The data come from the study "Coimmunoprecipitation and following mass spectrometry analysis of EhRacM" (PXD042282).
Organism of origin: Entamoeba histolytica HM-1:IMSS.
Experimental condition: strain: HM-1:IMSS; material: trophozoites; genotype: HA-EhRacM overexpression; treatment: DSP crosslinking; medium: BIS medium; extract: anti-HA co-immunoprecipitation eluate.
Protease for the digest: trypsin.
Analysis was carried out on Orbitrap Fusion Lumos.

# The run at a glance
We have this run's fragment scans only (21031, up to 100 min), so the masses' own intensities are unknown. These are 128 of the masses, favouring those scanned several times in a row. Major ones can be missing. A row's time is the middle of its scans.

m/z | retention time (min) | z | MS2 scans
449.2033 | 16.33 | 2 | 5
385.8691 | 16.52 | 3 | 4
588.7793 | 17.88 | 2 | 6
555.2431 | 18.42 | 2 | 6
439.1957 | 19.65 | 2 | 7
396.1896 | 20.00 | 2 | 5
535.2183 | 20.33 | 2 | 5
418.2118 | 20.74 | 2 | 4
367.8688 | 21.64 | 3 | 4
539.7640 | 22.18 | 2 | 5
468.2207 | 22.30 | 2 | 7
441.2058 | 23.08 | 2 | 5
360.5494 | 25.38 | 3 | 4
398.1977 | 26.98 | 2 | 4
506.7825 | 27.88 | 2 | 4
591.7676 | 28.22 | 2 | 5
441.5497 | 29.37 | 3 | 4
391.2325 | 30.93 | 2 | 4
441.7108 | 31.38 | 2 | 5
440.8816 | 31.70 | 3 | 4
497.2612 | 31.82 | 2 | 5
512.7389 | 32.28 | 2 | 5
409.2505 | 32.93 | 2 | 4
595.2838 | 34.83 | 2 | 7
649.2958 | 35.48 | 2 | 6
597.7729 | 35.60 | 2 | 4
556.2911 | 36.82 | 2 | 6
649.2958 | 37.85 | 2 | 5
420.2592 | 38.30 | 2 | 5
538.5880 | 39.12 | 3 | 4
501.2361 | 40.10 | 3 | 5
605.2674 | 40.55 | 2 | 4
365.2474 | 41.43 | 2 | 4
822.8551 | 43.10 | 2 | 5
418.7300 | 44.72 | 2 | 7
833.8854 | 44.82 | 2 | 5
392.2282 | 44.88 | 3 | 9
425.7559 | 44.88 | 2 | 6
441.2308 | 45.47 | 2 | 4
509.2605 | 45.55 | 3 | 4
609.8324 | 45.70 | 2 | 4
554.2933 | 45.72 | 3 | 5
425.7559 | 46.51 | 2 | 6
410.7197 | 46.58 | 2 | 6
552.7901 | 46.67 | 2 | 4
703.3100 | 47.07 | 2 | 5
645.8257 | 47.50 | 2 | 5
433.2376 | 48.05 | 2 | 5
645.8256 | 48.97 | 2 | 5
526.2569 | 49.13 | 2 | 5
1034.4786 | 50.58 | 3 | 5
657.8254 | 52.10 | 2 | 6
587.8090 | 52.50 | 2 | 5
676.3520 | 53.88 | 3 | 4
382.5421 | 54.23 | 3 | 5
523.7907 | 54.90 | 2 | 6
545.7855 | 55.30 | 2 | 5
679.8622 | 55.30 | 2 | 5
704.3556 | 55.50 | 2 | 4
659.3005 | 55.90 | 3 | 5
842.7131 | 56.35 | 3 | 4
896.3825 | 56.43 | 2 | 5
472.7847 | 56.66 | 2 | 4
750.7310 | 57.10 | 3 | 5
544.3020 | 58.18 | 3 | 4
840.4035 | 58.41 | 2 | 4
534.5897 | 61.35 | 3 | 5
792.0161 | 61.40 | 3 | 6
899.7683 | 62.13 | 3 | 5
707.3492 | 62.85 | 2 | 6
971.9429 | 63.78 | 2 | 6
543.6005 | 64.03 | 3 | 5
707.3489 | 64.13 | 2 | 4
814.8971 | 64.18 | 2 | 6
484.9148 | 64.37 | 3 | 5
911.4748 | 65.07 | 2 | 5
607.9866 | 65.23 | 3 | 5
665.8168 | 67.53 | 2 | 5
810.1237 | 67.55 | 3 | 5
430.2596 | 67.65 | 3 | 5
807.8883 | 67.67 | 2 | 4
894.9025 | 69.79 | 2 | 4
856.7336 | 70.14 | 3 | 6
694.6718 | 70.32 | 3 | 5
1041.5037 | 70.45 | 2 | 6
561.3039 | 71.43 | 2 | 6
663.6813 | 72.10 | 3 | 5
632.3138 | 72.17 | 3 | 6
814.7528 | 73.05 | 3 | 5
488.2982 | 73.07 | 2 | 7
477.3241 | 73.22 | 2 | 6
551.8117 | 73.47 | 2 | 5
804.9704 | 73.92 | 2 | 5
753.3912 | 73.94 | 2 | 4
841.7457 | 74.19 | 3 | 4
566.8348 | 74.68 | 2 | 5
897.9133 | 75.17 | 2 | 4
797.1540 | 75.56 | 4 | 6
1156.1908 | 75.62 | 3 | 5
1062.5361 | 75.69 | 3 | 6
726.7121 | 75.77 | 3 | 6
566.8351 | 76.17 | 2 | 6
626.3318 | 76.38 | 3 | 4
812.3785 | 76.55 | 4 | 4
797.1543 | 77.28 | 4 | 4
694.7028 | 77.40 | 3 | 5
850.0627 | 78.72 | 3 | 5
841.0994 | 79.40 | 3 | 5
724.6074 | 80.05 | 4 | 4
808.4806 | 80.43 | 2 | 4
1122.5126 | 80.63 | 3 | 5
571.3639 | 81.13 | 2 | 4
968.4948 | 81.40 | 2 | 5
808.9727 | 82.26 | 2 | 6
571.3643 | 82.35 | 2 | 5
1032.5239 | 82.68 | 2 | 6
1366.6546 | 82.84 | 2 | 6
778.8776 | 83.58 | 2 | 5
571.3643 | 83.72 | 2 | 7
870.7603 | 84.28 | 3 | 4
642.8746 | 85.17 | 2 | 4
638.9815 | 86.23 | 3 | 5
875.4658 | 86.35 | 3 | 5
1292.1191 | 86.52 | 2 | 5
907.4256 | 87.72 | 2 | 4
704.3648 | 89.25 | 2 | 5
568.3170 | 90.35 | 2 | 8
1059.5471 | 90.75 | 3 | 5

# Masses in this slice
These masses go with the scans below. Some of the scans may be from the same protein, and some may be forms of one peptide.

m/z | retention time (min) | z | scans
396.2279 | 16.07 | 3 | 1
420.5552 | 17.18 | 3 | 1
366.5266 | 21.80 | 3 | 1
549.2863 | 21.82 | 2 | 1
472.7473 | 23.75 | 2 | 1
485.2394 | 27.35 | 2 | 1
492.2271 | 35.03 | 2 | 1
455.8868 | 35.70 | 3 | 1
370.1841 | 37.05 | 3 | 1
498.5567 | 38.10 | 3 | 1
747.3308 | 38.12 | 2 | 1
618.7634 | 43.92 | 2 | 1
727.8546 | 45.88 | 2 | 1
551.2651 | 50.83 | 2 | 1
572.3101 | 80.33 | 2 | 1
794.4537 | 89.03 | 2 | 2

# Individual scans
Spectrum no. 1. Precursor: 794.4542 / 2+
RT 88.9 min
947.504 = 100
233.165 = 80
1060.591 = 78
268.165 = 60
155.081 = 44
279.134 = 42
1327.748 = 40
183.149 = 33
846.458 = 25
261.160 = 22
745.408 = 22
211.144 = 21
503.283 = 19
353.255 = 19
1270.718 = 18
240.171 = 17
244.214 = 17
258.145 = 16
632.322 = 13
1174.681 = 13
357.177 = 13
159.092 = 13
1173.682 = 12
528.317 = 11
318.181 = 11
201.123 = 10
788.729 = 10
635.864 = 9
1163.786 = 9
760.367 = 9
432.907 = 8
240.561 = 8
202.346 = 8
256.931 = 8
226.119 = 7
Best candidate: FLGPIITTLENLEK
How sure: very high
Source protein: Non-canonical E2 ubiquitin-conjugating enzyme C-terminal domain-containing protein (EHI_148780, C4LT46)
Ions assigned:
503.283	y_4
632.322	y_5
745.408	y_6
846.458	y_7
947.504	y_8
1060.591	y_9
1173.682	y_10
1270.718	y_11
635.864	y_11(2+)
1327.748	y_12
261.160	b_2
318.181	b_3
528.317	b_5
258.145	y_2-H2O
233.165	a_2
155.081	int GP
183.149	int PI-CO
211.144	int PI
268.165	int LGP
357.177	int LEN
1174.681	y_10 M+1

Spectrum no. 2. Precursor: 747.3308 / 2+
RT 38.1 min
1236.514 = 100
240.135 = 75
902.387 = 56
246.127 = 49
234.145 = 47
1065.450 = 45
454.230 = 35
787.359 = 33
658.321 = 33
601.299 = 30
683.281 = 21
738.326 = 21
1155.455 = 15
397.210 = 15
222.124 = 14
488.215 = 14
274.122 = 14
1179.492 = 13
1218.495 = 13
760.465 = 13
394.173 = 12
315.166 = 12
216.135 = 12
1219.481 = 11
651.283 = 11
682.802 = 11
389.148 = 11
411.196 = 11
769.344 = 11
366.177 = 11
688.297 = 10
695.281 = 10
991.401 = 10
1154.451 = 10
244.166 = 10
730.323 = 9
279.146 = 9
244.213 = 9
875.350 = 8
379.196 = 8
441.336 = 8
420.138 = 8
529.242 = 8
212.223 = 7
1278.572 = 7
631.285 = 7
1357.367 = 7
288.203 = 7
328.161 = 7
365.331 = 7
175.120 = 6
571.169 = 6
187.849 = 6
Best candidate: EKGNYDEGFGYSK
How sure: very high
Source protein: LIM zinc finger domain containing protein (EHI_161940, C4M6N7)
Ions assigned:
234.145	y_2
397.210	y_3
454.230	y_4
601.299	y_5
658.321	y_6
787.359	y_7
902.387	y_8
1065.450	y_9
1179.492	y_10
1236.514	y_11
682.802	y_12(2+)
315.166	b_3
216.135	y_2-H2O
379.196	y_3-H2O
769.344	y_7-H2O
1218.495	y_11-H2O
1219.481	y_11-NH3
240.135	b_2-H2O
411.196	b_4-H2O
875.350	b_8-H2O
738.326	prec-H2O(2+)

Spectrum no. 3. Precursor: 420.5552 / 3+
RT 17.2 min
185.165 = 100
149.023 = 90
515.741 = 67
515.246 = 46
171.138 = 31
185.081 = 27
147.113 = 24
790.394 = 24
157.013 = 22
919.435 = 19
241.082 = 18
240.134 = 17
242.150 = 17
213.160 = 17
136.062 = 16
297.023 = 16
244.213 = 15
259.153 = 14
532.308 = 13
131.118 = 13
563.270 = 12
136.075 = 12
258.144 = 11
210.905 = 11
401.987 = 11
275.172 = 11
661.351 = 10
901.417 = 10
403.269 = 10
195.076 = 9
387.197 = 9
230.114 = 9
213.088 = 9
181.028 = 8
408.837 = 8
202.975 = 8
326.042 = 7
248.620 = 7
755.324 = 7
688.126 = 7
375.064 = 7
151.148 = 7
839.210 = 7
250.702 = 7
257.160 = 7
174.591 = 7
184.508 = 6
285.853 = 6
Best candidate: VIQEEEEKQK
How sure: very high
Source protein: Non-canonical E2 ubiquitin-conjugating enzyme C-terminal domain-containing protein (EHI_148780, C4LT46)
Ions assigned:
147.113	y_1
275.172	y_2
403.269	y_3
532.308	y_4
661.351	y_5
790.394	y_6
919.435	y_7
213.160	b_2
257.160	y_2-H2O
258.144	y_2-NH3
901.417	y_7-H2O
515.246	y_8-H2O(2+)
515.741	y_8-NH3(2+)
185.165	a_2
242.150	int IQ

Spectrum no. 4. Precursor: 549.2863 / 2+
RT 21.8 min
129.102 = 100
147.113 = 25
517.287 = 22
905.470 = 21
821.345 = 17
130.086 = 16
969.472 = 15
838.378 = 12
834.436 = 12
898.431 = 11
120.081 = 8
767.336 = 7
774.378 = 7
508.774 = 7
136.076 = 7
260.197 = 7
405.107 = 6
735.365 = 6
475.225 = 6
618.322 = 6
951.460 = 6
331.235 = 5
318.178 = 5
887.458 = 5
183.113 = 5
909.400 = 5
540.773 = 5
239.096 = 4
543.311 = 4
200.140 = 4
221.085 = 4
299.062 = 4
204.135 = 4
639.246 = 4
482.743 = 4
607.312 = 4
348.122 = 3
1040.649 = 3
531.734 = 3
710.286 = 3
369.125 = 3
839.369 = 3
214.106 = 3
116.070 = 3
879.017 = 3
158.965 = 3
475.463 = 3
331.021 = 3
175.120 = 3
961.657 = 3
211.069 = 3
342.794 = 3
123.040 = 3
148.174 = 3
Best candidate: KAYQM[Oxidation]EAIK
How sure: very high
Source protein: LIM zinc finger domain containing protein (EHI_161940, C4M6N7)
Ions assigned:
147.113	y_1
260.197	y_2
331.235	y_3
607.312	y_5
735.365	y_6
898.431	y_7
969.472	y_8
200.140	b_2
767.336	b_6
838.378	b_7
951.460	b_8
129.102	y_1-H2O
130.086	y_1-NH3
543.311	y_5-CH4SO
834.436	y_7-CH4SO
905.470	y_8-CH4SO
183.113	b_2-NH3
774.378	b_7-CH4SO
821.345	b_7-NH3
887.458	b_8-CH4SO
517.287	prec-CH4SO(2+)
540.773	prec-NH3(2+)
348.122	int M[Oxidation]EA
136.076	imm(Y)

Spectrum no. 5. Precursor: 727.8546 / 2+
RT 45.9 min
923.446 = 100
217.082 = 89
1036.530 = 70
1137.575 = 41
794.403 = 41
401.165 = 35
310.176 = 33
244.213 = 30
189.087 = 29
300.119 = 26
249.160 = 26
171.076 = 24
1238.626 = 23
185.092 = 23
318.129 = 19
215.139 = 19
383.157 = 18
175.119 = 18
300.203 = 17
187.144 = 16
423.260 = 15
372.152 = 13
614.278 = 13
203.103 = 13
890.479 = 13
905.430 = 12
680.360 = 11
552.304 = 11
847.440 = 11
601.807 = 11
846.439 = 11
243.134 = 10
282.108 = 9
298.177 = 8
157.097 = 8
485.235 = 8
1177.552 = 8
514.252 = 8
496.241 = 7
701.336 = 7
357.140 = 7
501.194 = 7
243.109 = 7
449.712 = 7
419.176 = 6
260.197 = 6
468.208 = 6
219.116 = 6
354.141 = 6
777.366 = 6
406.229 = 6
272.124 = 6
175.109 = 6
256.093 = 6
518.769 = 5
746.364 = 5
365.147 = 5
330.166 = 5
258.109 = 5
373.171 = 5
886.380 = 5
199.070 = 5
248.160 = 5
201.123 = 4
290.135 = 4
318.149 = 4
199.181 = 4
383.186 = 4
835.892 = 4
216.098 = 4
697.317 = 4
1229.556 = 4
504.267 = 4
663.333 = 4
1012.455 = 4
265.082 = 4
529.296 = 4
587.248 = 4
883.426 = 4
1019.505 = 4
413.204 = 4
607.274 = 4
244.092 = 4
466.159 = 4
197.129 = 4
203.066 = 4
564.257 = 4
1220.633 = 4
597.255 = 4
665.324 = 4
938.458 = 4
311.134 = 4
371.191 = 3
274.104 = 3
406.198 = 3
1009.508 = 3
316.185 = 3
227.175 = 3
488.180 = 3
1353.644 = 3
Best candidate: TDTTLENQELYK
How sure: very high
Source protein: Non-canonical E2 ubiquitin-conjugating enzyme C-terminal domain-containing protein (EHI_148780, C4LT46)
Ions assigned:
310.176	y_2
423.260	y_3
552.304	y_4
680.360	y_5
794.403	y_6
923.446	y_7
1036.530	y_8
518.769	y_8(2+)
1137.575	y_9
1238.626	y_10
1353.644	y_11
217.082	b_2
318.129	b_3
419.176	b_4
406.229	y_3-NH3
663.333	y_5-NH3
905.430	y_7-H2O
1019.505	y_8-NH3
199.070	b_2-H2O
300.119	b_3-H2O
401.165	b_4-H2O
514.252	b_5-H2O
886.380	b_8-NH3
189.087	a_2
290.135	a_3
175.109	int TT-CO
185.092	int TT-H2O
187.144	int TL-CO
197.129	int TL-H2O
203.103	int TT
215.139	int TL
216.098	int EN-CO
243.109	int NQ
243.134	int LE
244.092	int EN
258.109	int QE
298.177	int TTL-H2O
316.185	int TTL
354.141	int ENQ-H2O
371.191	int QEL
372.152	int ENQ
406.198	int ELY
485.235	int LENQ
501.194	int ENQE

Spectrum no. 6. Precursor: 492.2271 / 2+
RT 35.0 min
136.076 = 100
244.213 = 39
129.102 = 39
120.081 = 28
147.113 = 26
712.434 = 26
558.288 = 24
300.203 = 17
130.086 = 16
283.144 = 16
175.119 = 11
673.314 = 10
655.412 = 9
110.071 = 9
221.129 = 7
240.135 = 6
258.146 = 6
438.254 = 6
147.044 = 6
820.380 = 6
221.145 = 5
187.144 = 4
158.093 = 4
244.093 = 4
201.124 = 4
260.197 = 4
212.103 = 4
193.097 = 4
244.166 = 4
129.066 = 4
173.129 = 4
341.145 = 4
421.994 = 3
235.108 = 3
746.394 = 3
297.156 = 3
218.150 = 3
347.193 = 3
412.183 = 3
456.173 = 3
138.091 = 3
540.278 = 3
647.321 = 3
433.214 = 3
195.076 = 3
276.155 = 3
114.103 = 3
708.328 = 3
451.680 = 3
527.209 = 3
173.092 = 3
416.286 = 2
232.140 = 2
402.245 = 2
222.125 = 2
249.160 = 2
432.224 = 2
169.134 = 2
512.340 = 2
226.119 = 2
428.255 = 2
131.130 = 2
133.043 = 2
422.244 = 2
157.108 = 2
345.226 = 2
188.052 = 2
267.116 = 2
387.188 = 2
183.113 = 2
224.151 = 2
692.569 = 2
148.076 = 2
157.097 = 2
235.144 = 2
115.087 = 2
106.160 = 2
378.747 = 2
Best candidate: YFDPNEAK
How sure: very high
Source protein: Non-canonical E2 ubiquitin-conjugating enzyme C-terminal domain-containing protein (EHI_148780, C4LT46)
Ions assigned:
147.113	y_1
218.150	y_2
347.193	y_3
558.288	y_5
673.314	y_6
820.380	y_7
129.102	y_1-H2O
130.086	y_1-NH3
201.124	y_2-NH3
540.278	y_5-H2O
283.144	a_2
212.103	int PN
244.093	int NE
341.145	int PNE
412.183	int PNEA
456.173	int DPNE
120.081	imm(F)
136.076	imm(Y)

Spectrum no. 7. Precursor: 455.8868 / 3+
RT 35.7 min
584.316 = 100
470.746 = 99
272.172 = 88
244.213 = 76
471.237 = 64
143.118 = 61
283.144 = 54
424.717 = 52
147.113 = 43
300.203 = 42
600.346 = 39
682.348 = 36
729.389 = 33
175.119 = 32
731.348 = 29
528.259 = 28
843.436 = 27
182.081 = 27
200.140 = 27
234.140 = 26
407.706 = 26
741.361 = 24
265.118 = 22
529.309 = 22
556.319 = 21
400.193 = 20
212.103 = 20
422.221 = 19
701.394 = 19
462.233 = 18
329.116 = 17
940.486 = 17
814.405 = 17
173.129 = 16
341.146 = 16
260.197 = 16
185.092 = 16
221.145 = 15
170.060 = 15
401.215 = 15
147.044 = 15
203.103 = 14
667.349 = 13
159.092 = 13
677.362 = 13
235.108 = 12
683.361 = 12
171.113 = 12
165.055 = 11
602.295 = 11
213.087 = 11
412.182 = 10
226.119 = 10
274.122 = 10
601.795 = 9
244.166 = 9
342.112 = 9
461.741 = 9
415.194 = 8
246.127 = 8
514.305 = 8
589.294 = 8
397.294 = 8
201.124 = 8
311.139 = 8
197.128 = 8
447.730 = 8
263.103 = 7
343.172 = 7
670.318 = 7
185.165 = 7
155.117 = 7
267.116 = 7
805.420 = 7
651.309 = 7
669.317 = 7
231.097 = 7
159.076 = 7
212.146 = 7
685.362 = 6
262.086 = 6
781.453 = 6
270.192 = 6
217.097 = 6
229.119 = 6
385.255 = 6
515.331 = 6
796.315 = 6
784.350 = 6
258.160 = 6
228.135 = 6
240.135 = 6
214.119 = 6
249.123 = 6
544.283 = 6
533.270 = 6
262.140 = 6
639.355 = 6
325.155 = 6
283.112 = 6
Against scan 6, the neutral mass is about 382.20 Da heavier. Moved by the same mass: scan 6's y_1 to 529.309 (y_4 here), y_2 to 600.346 (y_5 here), y_3 to 729.389 (y_6 here), y_5 to 940.486 (y_8 here).
Best candidate: YFDPNEAKEPR
How sure: very high
Source protein: Non-canonical E2 ubiquitin-conjugating enzyme C-terminal domain-containing protein (EHI_148780, C4LT46)
Ions assigned:
175.119	y_1
272.172	y_2
401.215	y_3
529.309	y_4
600.346	y_5
729.389	y_6
843.436	y_7
422.221	y_7(2+)
940.486	y_8
470.746	y_8(2+)
528.259	y_9(2+)
601.795	y_10(2+)
311.139	b_2
461.741	y_8-H2O(2+)
462.233	y_8-NH3(2+)
283.144	a_2
341.146	int PNE
412.182	int PNEA
669.317	int PNEAKE
602.295	y_10(2+) M+1

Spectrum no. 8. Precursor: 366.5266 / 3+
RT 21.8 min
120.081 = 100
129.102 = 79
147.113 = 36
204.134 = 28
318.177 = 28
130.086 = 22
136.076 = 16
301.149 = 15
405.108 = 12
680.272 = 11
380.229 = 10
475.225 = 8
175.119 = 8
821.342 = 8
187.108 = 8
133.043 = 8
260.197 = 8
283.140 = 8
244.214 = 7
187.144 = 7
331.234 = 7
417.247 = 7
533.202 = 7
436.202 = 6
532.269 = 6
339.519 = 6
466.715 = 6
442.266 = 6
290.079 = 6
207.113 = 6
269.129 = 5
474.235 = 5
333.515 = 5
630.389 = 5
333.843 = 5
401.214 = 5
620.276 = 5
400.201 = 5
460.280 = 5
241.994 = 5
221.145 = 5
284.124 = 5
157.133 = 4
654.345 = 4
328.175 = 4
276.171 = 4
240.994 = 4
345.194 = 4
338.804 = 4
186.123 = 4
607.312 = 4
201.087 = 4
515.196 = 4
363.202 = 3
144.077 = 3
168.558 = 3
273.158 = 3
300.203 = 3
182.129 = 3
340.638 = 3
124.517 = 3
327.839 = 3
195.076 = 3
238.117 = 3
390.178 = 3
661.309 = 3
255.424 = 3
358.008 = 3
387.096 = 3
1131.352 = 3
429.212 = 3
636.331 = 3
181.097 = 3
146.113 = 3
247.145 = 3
The same neutral mass as scan 4, at another charge and at about the same time. Shared peaks include that scan's y_1, y_2, y_3 and y_5.
Best candidate: KAYQM[Oxidation]EAIK
How sure: very high
Source protein: LIM zinc finger domain containing protein (EHI_161940, C4M6N7)
Ions assigned:
147.113	y_1
260.197	y_2
331.234	y_3
460.280	y_4
607.312	y_5
363.202	b_3
129.102	y_1-H2O
130.086	y_1-NH3
442.266	y_4-H2O
182.129	b_2-H2O
345.194	b_3-H2O
474.235	b_4-NH3
136.076	imm(Y)
Further peaks fit a co-eluting peptide: FKC[Carbamidomethyl]EDVNGK, 3+, precursor 366.17. Ions: y_2 204.134, b_2 276.171, y_3 318.177, y_4 417.247, b_3 436.202, y_5 532.269, b_5 680.272, y_7 821.342

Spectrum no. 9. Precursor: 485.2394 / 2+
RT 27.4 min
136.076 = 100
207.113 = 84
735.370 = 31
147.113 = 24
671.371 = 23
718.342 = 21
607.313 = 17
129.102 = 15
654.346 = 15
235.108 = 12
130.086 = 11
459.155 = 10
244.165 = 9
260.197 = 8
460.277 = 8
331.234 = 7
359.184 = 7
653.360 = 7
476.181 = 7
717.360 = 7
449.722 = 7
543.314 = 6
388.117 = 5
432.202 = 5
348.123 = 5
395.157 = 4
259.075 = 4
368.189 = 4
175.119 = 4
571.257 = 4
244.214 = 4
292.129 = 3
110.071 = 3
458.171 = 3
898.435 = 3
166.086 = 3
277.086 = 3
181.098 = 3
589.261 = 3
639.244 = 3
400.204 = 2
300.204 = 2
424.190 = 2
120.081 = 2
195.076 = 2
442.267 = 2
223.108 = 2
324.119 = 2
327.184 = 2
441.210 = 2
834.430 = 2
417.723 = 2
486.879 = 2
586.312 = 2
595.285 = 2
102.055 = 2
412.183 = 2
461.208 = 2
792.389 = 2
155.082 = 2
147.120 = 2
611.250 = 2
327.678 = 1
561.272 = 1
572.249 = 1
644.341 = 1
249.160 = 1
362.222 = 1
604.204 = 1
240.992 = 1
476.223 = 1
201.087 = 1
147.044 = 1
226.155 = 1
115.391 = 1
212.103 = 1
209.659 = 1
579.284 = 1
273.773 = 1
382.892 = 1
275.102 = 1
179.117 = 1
Against scan 8, this peptide measures about 128.09 Da lighter. Recurring here: scan 8's y_1, y_2, y_3, y_4 and y_5. Shifted by that mass: scan 8's b_3 to 235.108 (b_2 here).
Best candidate: AYQM[Oxidation]EAIK
How sure: very high
Source protein: LIM zinc finger domain containing protein (EHI_161940, C4M6N7)
Ions assigned:
147.113	y_1
260.197	y_2
331.234	y_3
460.277	y_4
607.313	y_5
735.370	y_6
368.189	y_6(2+)
898.435	y_7
449.722	y_7(2+)
235.108	b_2
639.244	b_5
129.102	y_1-H2O
130.086	y_1-NH3
442.267	y_4-H2O
543.314	y_5-CH4SO
671.371	y_6-CH4SO
717.360	y_6-H2O
718.342	y_6-NH3
359.184	y_6-H2O(2+)
417.723	y_7-CH4SO(2+)
441.210	y_7-NH3(2+)
207.113	a_2
611.250	a_5
201.087	int EA
259.075	int M[Oxidation]E-H2O
277.086	int M[Oxidation]E
292.129	int YQ
348.123	int M[Oxidation]EA
461.208	int M[Oxidation]EAI
476.181	int QM[Oxidation]EA
102.055	imm(E)
136.076	imm(Y)

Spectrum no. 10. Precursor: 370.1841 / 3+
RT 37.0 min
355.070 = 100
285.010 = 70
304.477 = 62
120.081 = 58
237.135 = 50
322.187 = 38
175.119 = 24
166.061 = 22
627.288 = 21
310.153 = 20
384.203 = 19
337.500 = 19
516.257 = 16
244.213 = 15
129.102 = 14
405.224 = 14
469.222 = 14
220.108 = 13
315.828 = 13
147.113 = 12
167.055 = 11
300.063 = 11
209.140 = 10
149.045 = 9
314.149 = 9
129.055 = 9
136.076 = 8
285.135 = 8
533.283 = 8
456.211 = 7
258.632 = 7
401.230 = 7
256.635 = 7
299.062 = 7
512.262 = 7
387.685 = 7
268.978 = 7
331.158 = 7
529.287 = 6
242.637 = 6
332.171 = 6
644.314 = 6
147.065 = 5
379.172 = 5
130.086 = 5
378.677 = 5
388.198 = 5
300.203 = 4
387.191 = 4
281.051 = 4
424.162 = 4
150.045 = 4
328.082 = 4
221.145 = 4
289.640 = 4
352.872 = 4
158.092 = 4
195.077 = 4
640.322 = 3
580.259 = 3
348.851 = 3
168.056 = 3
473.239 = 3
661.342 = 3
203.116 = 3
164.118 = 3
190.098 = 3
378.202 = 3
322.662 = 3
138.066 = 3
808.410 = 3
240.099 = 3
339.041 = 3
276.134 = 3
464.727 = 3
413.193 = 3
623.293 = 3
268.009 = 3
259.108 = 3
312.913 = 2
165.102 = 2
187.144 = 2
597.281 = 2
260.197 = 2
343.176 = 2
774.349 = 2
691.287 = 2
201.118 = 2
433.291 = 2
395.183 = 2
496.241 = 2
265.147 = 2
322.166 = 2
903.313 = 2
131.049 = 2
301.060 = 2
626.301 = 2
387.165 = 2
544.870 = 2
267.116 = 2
Best candidate: VHFQQM[Oxidation]FR
How sure: very high
Source protein: LIM zinc finger domain containing protein (EHI_161940, C4M6N7)
Ions assigned:
175.119	y_1
322.187	y_2
469.222	y_3
597.281	y_4
237.135	b_2
384.203	b_3
512.262	b_4
256.635	b_4(2+)
640.322	b_5
158.092	y_1-NH3
405.224	y_3-CH4SO
533.283	y_4-CH4SO
580.259	y_4-NH3
661.342	y_5-CH4SO
808.410	y_6-CH4SO
623.293	b_5-NH3
209.140	a_2
348.851	prec-CH4SO(3+)
413.193	int HFQ
120.081	imm(F)

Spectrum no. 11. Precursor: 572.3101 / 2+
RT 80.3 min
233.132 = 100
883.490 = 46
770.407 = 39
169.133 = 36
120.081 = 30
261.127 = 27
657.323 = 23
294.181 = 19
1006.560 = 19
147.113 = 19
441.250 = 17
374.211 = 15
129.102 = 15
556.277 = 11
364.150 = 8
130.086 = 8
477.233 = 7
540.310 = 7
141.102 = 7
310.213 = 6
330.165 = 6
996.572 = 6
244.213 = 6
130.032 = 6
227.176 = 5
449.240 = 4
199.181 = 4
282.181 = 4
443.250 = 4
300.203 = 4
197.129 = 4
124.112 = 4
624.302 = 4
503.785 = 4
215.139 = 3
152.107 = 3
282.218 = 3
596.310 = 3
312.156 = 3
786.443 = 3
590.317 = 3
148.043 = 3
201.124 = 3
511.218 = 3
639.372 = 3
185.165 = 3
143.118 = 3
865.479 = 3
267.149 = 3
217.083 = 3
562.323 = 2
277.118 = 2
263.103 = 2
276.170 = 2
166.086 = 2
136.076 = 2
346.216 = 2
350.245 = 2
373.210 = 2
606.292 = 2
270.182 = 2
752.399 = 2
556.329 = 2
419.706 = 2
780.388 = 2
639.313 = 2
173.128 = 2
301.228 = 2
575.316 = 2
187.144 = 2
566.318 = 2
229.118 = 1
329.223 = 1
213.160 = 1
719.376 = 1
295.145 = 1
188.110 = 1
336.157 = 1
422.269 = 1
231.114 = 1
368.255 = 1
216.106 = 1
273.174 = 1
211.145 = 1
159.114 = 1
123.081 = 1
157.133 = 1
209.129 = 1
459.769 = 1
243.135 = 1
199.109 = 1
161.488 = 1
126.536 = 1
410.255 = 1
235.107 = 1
Best candidate: M[Oxidation]IILTDFFK
How sure: very high
Source protein: Non-canonical E2 ubiquitin-conjugating enzyme C-terminal domain-containing protein (EHI_148780, C4LT46)
Ions assigned:
147.113	y_1
294.181	y_2
441.250	y_3
556.277	y_4
657.323	y_5
770.407	y_6
883.490	y_7
996.572	y_8
261.127	b_2
374.211	b_3
129.102	y_1-H2O
130.086	y_1-NH3
276.170	y_2-H2O
639.313	y_5-H2O
752.399	y_6-H2O
865.479	y_7-H2O
197.129	b_2-CH4SO
310.213	b_3-CH4SO
639.372	b_6-CH4SO
786.443	b_7-CH4SO
233.132	a_2
346.216	a_3
540.310	prec-CH4SO(2+)
187.144	int LT-CO
199.181	int II-CO
215.139	int LT
217.083	int TD
227.176	int II
235.107	int DF-CO
263.103	int DF
267.149	int FF-CO
295.145	int FF
312.156	int LTD-H2O
330.165	int LTD
364.150	int TDF
443.250	int ILTD
477.233	int LTDF
511.218	int TDFF
120.081	imm(F)

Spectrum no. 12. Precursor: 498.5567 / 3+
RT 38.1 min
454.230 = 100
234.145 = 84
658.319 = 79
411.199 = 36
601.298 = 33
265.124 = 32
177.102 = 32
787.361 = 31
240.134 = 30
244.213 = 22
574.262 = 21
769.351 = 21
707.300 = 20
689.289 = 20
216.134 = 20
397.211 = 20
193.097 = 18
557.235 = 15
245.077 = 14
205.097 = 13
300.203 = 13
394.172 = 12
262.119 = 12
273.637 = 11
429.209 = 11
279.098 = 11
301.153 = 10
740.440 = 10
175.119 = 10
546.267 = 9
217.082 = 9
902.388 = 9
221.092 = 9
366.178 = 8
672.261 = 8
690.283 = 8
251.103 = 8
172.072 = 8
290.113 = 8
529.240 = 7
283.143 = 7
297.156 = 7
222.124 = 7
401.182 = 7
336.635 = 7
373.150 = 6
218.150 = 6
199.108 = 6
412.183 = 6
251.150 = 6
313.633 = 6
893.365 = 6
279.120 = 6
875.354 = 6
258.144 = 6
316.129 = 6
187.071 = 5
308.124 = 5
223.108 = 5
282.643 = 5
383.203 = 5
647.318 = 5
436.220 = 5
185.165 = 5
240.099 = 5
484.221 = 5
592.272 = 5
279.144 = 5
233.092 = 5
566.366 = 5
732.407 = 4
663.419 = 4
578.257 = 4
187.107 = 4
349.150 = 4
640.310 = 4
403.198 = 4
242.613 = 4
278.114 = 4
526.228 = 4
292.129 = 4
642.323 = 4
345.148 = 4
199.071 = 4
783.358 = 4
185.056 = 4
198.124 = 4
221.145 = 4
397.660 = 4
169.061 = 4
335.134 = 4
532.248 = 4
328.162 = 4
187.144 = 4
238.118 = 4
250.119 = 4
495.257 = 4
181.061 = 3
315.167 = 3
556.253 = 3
The same neutral mass as scan 2, in a different charge state and at about the same time. The peaks in common include that scan's b_3, y_2, y_3, y_4, y_5, y_6, y_7 and y_8.
Best candidate: EKGNYDEGFGYSK
How sure: very high
Source protein: LIM zinc finger domain containing protein (EHI_161940, C4M6N7)
Ions assigned:
234.145	y_2
397.211	y_3
199.108	y_3(2+)
454.230	y_4
601.298	y_5
301.153	y_5(2+)
658.319	y_6
787.361	y_7
902.388	y_8
258.144	b_2
315.167	b_3
429.209	b_4
592.272	b_5
707.300	b_6
893.365	b_8
216.134	y_2-H2O
436.220	y_4-H2O
640.310	y_6-H2O
769.351	y_7-H2O
240.134	b_2-H2O
297.156	b_3-H2O
411.199	b_4-H2O
412.183	b_4-NH3
574.262	b_5-H2O
689.289	b_6-H2O
345.148	b_6-H2O(2+)
875.354	b_8-H2O
169.061	int EG-H2O
172.072	int GN
177.102	int GF-CO
187.071	int EG
193.097	int GY-CO
205.097	int GF
217.082	int DE-CO
221.092	int GY
223.108	int YS-CO
233.092	int YS-H2O
245.077	int DE
250.119	int NY-CO
251.103	int YS
262.119	int GFG
278.114	int NY
279.098	int YD
290.113	int GYS-H2O
308.124	int GYS
335.134	int GNY

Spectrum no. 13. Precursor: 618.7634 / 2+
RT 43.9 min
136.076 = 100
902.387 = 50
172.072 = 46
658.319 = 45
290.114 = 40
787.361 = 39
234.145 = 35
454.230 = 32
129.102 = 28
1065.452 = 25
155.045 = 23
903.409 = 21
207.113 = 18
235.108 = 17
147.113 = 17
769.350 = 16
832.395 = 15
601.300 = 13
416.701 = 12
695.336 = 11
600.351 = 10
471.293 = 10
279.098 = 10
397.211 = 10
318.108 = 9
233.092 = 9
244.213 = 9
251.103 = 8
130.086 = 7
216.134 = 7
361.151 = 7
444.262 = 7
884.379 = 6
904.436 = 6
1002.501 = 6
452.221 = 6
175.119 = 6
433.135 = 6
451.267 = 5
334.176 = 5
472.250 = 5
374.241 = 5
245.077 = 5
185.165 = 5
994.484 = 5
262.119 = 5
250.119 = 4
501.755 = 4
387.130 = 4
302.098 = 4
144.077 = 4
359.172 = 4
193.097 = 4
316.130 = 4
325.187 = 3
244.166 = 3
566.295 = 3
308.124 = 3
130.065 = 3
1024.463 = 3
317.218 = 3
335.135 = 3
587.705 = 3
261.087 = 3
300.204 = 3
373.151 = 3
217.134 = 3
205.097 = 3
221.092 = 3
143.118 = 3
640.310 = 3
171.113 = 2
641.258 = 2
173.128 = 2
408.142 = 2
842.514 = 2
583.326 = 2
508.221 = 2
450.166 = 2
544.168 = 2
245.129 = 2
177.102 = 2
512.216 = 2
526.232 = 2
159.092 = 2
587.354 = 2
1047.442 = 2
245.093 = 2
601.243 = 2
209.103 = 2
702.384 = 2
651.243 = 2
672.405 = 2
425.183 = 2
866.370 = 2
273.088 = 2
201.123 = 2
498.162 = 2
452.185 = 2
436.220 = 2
Relative to scan 2, this peptide measures about 257.13 Da lighter. Shared peaks include that scan's y_2, y_3, y_4, y_5, y_6, y_7, y_8 and y_9.
Best candidate: GNYDEGFGYSK
How sure: very high
Source protein: LIM zinc finger domain containing protein (EHI_161940, C4M6N7)
Ions assigned:
147.113	y_1
234.145	y_2
397.211	y_3
454.230	y_4
601.300	y_5
658.319	y_6
787.361	y_7
902.387	y_8
1065.452	y_9
172.072	b_2
335.135	b_3
450.166	b_4
129.102	y_1-H2O
130.086	y_1-NH3
216.134	y_2-H2O
436.220	y_4-H2O
640.310	y_6-H2O
769.350	y_7-H2O
884.379	y_8-H2O
1047.442	y_9-H2O
155.045	b_2-NH3
318.108	b_3-NH3
433.135	b_4-NH3
144.077	a_2
177.102	int GF-CO
193.097	int GY-CO
205.097	int GF
221.092	int GY
233.092	int YS-H2O
245.077	int DE
251.103	int YS
262.119	int GFG
279.098	int YD
290.114	int GYS-H2O
302.098	int DEG
308.124	int GYS
408.142	int YDE
425.183	int GFGY
136.076	imm(Y)
Further peaks fit a co-eluting peptide: SFVAHEDYIR, 2+, precursor 618.80. Ions: y_1 175.119, b_2 235.108, b_3 334.176, y_3 451.267, y_4 566.295, y_5 695.336, y_6 832.395, y_8 1002.501

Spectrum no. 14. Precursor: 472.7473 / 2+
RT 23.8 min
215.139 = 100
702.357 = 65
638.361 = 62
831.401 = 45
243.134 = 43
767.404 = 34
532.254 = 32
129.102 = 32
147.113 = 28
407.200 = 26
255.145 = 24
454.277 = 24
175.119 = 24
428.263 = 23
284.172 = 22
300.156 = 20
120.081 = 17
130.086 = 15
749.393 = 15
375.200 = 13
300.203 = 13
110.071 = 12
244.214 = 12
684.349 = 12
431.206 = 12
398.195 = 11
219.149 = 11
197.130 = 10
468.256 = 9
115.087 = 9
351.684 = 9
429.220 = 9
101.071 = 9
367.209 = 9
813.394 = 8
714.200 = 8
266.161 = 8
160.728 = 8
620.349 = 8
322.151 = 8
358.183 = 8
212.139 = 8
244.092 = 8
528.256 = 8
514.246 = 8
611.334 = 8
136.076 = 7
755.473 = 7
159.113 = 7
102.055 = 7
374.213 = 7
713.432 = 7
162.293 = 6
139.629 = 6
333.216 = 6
Best candidate: IEGITM[Oxidation]HK
How sure: very high
Source protein: LIM zinc finger domain containing protein (EHI_161940, C4M6N7)
Ions assigned:
147.113	y_1
284.172	y_2
431.206	y_3
532.254	y_4
702.357	y_6
351.684	y_6(2+)
831.401	y_7
243.134	b_2
300.156	b_3
129.102	y_1-H2O
130.086	y_1-NH3
266.161	y_2-H2O
367.209	y_3-CH4SO
468.256	y_4-CH4SO
514.246	y_4-H2O
638.361	y_6-CH4SO
684.349	y_6-H2O
767.404	y_7-CH4SO
813.394	y_7-H2O
407.200	y_7-H2O(2+)
215.139	a_2
102.055	imm(E)
110.071	imm(H)

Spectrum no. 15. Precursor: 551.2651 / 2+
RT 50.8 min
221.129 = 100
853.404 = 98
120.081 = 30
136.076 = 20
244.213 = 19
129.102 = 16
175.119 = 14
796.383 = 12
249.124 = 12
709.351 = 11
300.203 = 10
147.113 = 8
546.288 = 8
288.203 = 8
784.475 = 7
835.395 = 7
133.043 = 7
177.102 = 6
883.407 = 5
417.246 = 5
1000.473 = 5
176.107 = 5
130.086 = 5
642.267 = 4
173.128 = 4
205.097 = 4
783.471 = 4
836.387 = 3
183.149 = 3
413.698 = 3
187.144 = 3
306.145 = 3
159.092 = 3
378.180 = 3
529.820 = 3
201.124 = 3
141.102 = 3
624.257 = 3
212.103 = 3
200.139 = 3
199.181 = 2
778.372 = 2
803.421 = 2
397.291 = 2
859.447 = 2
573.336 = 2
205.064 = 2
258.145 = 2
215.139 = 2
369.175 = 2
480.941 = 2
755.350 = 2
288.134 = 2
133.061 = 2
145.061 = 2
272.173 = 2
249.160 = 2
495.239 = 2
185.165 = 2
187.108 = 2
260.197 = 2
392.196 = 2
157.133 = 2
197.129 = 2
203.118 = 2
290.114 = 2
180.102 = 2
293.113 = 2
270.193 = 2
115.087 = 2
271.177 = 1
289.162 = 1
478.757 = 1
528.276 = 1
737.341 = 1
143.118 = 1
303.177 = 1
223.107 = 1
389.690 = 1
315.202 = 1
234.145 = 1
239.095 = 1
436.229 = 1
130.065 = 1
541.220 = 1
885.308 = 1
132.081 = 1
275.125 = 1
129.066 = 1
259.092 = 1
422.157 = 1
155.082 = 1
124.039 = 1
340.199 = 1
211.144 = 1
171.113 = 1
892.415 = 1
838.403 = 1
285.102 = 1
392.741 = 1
Best candidate: TFGSYEELR
How sure: very high
Source protein: Non-canonical E2 ubiquitin-conjugating enzyme C-terminal domain-containing protein (EHI_148780, C4LT46)
Ions assigned:
175.119	y_1
288.203	y_2
417.246	y_3
546.288	y_4
709.351	y_5
796.383	y_6
853.404	y_7
1000.473	y_8
249.124	b_2
306.145	b_3
270.193	y_2-H2O
271.177	y_2-NH3
528.276	y_4-H2O
778.372	y_6-H2O
389.690	y_6-H2O(2+)
835.395	y_7-H2O
288.134	b_3-H2O
221.129	a_2
145.061	int GS
177.102	int FG-CO
205.097	int FG
259.092	int EE
293.113	int YE
422.157	int YEE
120.081	imm(F)
136.076	imm(Y)

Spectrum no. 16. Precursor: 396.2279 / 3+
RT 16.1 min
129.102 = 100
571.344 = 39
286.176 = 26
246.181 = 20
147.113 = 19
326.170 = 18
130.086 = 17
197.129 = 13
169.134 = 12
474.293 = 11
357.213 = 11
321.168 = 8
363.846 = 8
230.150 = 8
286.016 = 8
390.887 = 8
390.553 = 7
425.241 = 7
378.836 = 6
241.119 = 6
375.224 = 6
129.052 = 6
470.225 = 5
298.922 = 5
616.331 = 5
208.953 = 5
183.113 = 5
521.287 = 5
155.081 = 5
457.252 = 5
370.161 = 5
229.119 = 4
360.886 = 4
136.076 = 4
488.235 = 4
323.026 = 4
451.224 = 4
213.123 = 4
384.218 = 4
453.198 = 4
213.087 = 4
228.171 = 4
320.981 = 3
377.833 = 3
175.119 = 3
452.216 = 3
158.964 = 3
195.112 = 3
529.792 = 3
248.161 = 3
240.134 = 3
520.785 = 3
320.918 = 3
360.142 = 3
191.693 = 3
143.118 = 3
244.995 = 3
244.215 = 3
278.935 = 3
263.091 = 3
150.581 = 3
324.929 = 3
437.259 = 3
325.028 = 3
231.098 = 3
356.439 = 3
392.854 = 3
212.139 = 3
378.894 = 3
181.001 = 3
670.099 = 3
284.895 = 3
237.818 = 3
Best candidate: KEETKPVEVK
How sure: very high
Source protein: LIM zinc finger domain containing protein (EHI_161940, C4M6N7)
Ions assigned:
147.113	y_1
246.181	y_2
375.224	y_3
474.293	y_4
571.344	y_5
286.176	y_5(2+)
529.792	y_9(2+)
488.235	b_4
616.331	b_5
520.785	b_9(2+)
129.102	y_1-H2O
130.086	y_1-NH3
228.171	y_2-H2O
357.213	y_3-H2O
240.134	b_2-H2O
241.119	b_2-NH3
370.161	b_3-NH3
470.225	b_4-H2O
230.150	a_2
390.553	prec-NH3(3+)
326.170	int PVE
360.142	int EET
425.241	int PVEV
390.887	prec-NH3(3+) M+1

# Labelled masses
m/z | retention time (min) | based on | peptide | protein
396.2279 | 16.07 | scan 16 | KEETKPVEVK | LIM zinc finger domain containing protein (C4M6N7)
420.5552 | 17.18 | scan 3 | VIQEEEEKQK | Non-canonical E2 ubiquitin-conjugating enzyme C-terminal domain-containing protein (C4LT46)
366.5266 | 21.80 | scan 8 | KAYQM[Oxidation]EAIK | LIM zinc finger domain containing protein (C4M6N7)
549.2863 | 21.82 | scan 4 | KAYQM[Oxidation]EAIK | LIM zinc finger domain containing protein (C4M6N7)
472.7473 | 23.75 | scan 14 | IEGITM[Oxidation]HK | LIM zinc finger domain containing protein (C4M6N7)
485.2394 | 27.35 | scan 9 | AYQM[Oxidation]EAIK | LIM zinc finger domain containing protein (C4M6N7)
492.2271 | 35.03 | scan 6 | YFDPNEAK | Non-canonical E2 ubiquitin-conjugating enzyme C-terminal domain-containing protein (C4LT46)
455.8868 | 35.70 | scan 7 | YFDPNEAKEPR | Non-canonical E2 ubiquitin-conjugating enzyme C-terminal domain-containing protein (C4LT46)
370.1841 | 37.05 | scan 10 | VHFQQM[Oxidation]FR | LIM zinc finger domain containing protein (C4M6N7)
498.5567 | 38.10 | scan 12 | EKGNYDEGFGYSK | LIM zinc finger domain containing protein (C4M6N7)
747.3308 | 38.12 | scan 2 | EKGNYDEGFGYSK | LIM zinc finger domain containing protein (C4M6N7)
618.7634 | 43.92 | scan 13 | GNYDEGFGYSK | LIM zinc finger domain containing protein (C4M6N7)
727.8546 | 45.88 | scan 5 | TDTTLENQELYK | Non-canonical E2 ubiquitin-conjugating enzyme C-terminal domain-containing protein (C4LT46)
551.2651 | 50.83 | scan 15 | TFGSYEELR | Non-canonical E2 ubiquitin-conjugating enzyme C-terminal domain-containing protein (C4LT46)
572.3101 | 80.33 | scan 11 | M[Oxidation]IILTDFFK | Non-canonical E2 ubiquitin-conjugating enzyme C-terminal domain-containing protein (C4LT46)
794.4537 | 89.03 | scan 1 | FLGPIITTLENLEK | Non-canonical E2 ubiquitin-conjugating enzyme C-terminal domain-containing protein (C4LT46)

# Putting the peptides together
- Scans 1, 3, 5, 6, 7, 11 and 15: 7 peptides of Non-canonical E2 ubiquitin-conjugating enzyme C-terminal domain-containing protein (EHI_148780, C4LT46). These scans cover residues 68-77, 125-136, 374-384, 506-519 and 534-551 of its 605 residues.
- Scans 2, 4, 8, 9, 10, 12, 13, 14 and 16: 7 peptides of LIM zinc finger domain containing protein (EHI_161940, C4M6N7). These scans cover residues 10-26, 54-74 and 107-116 of its 179 residues.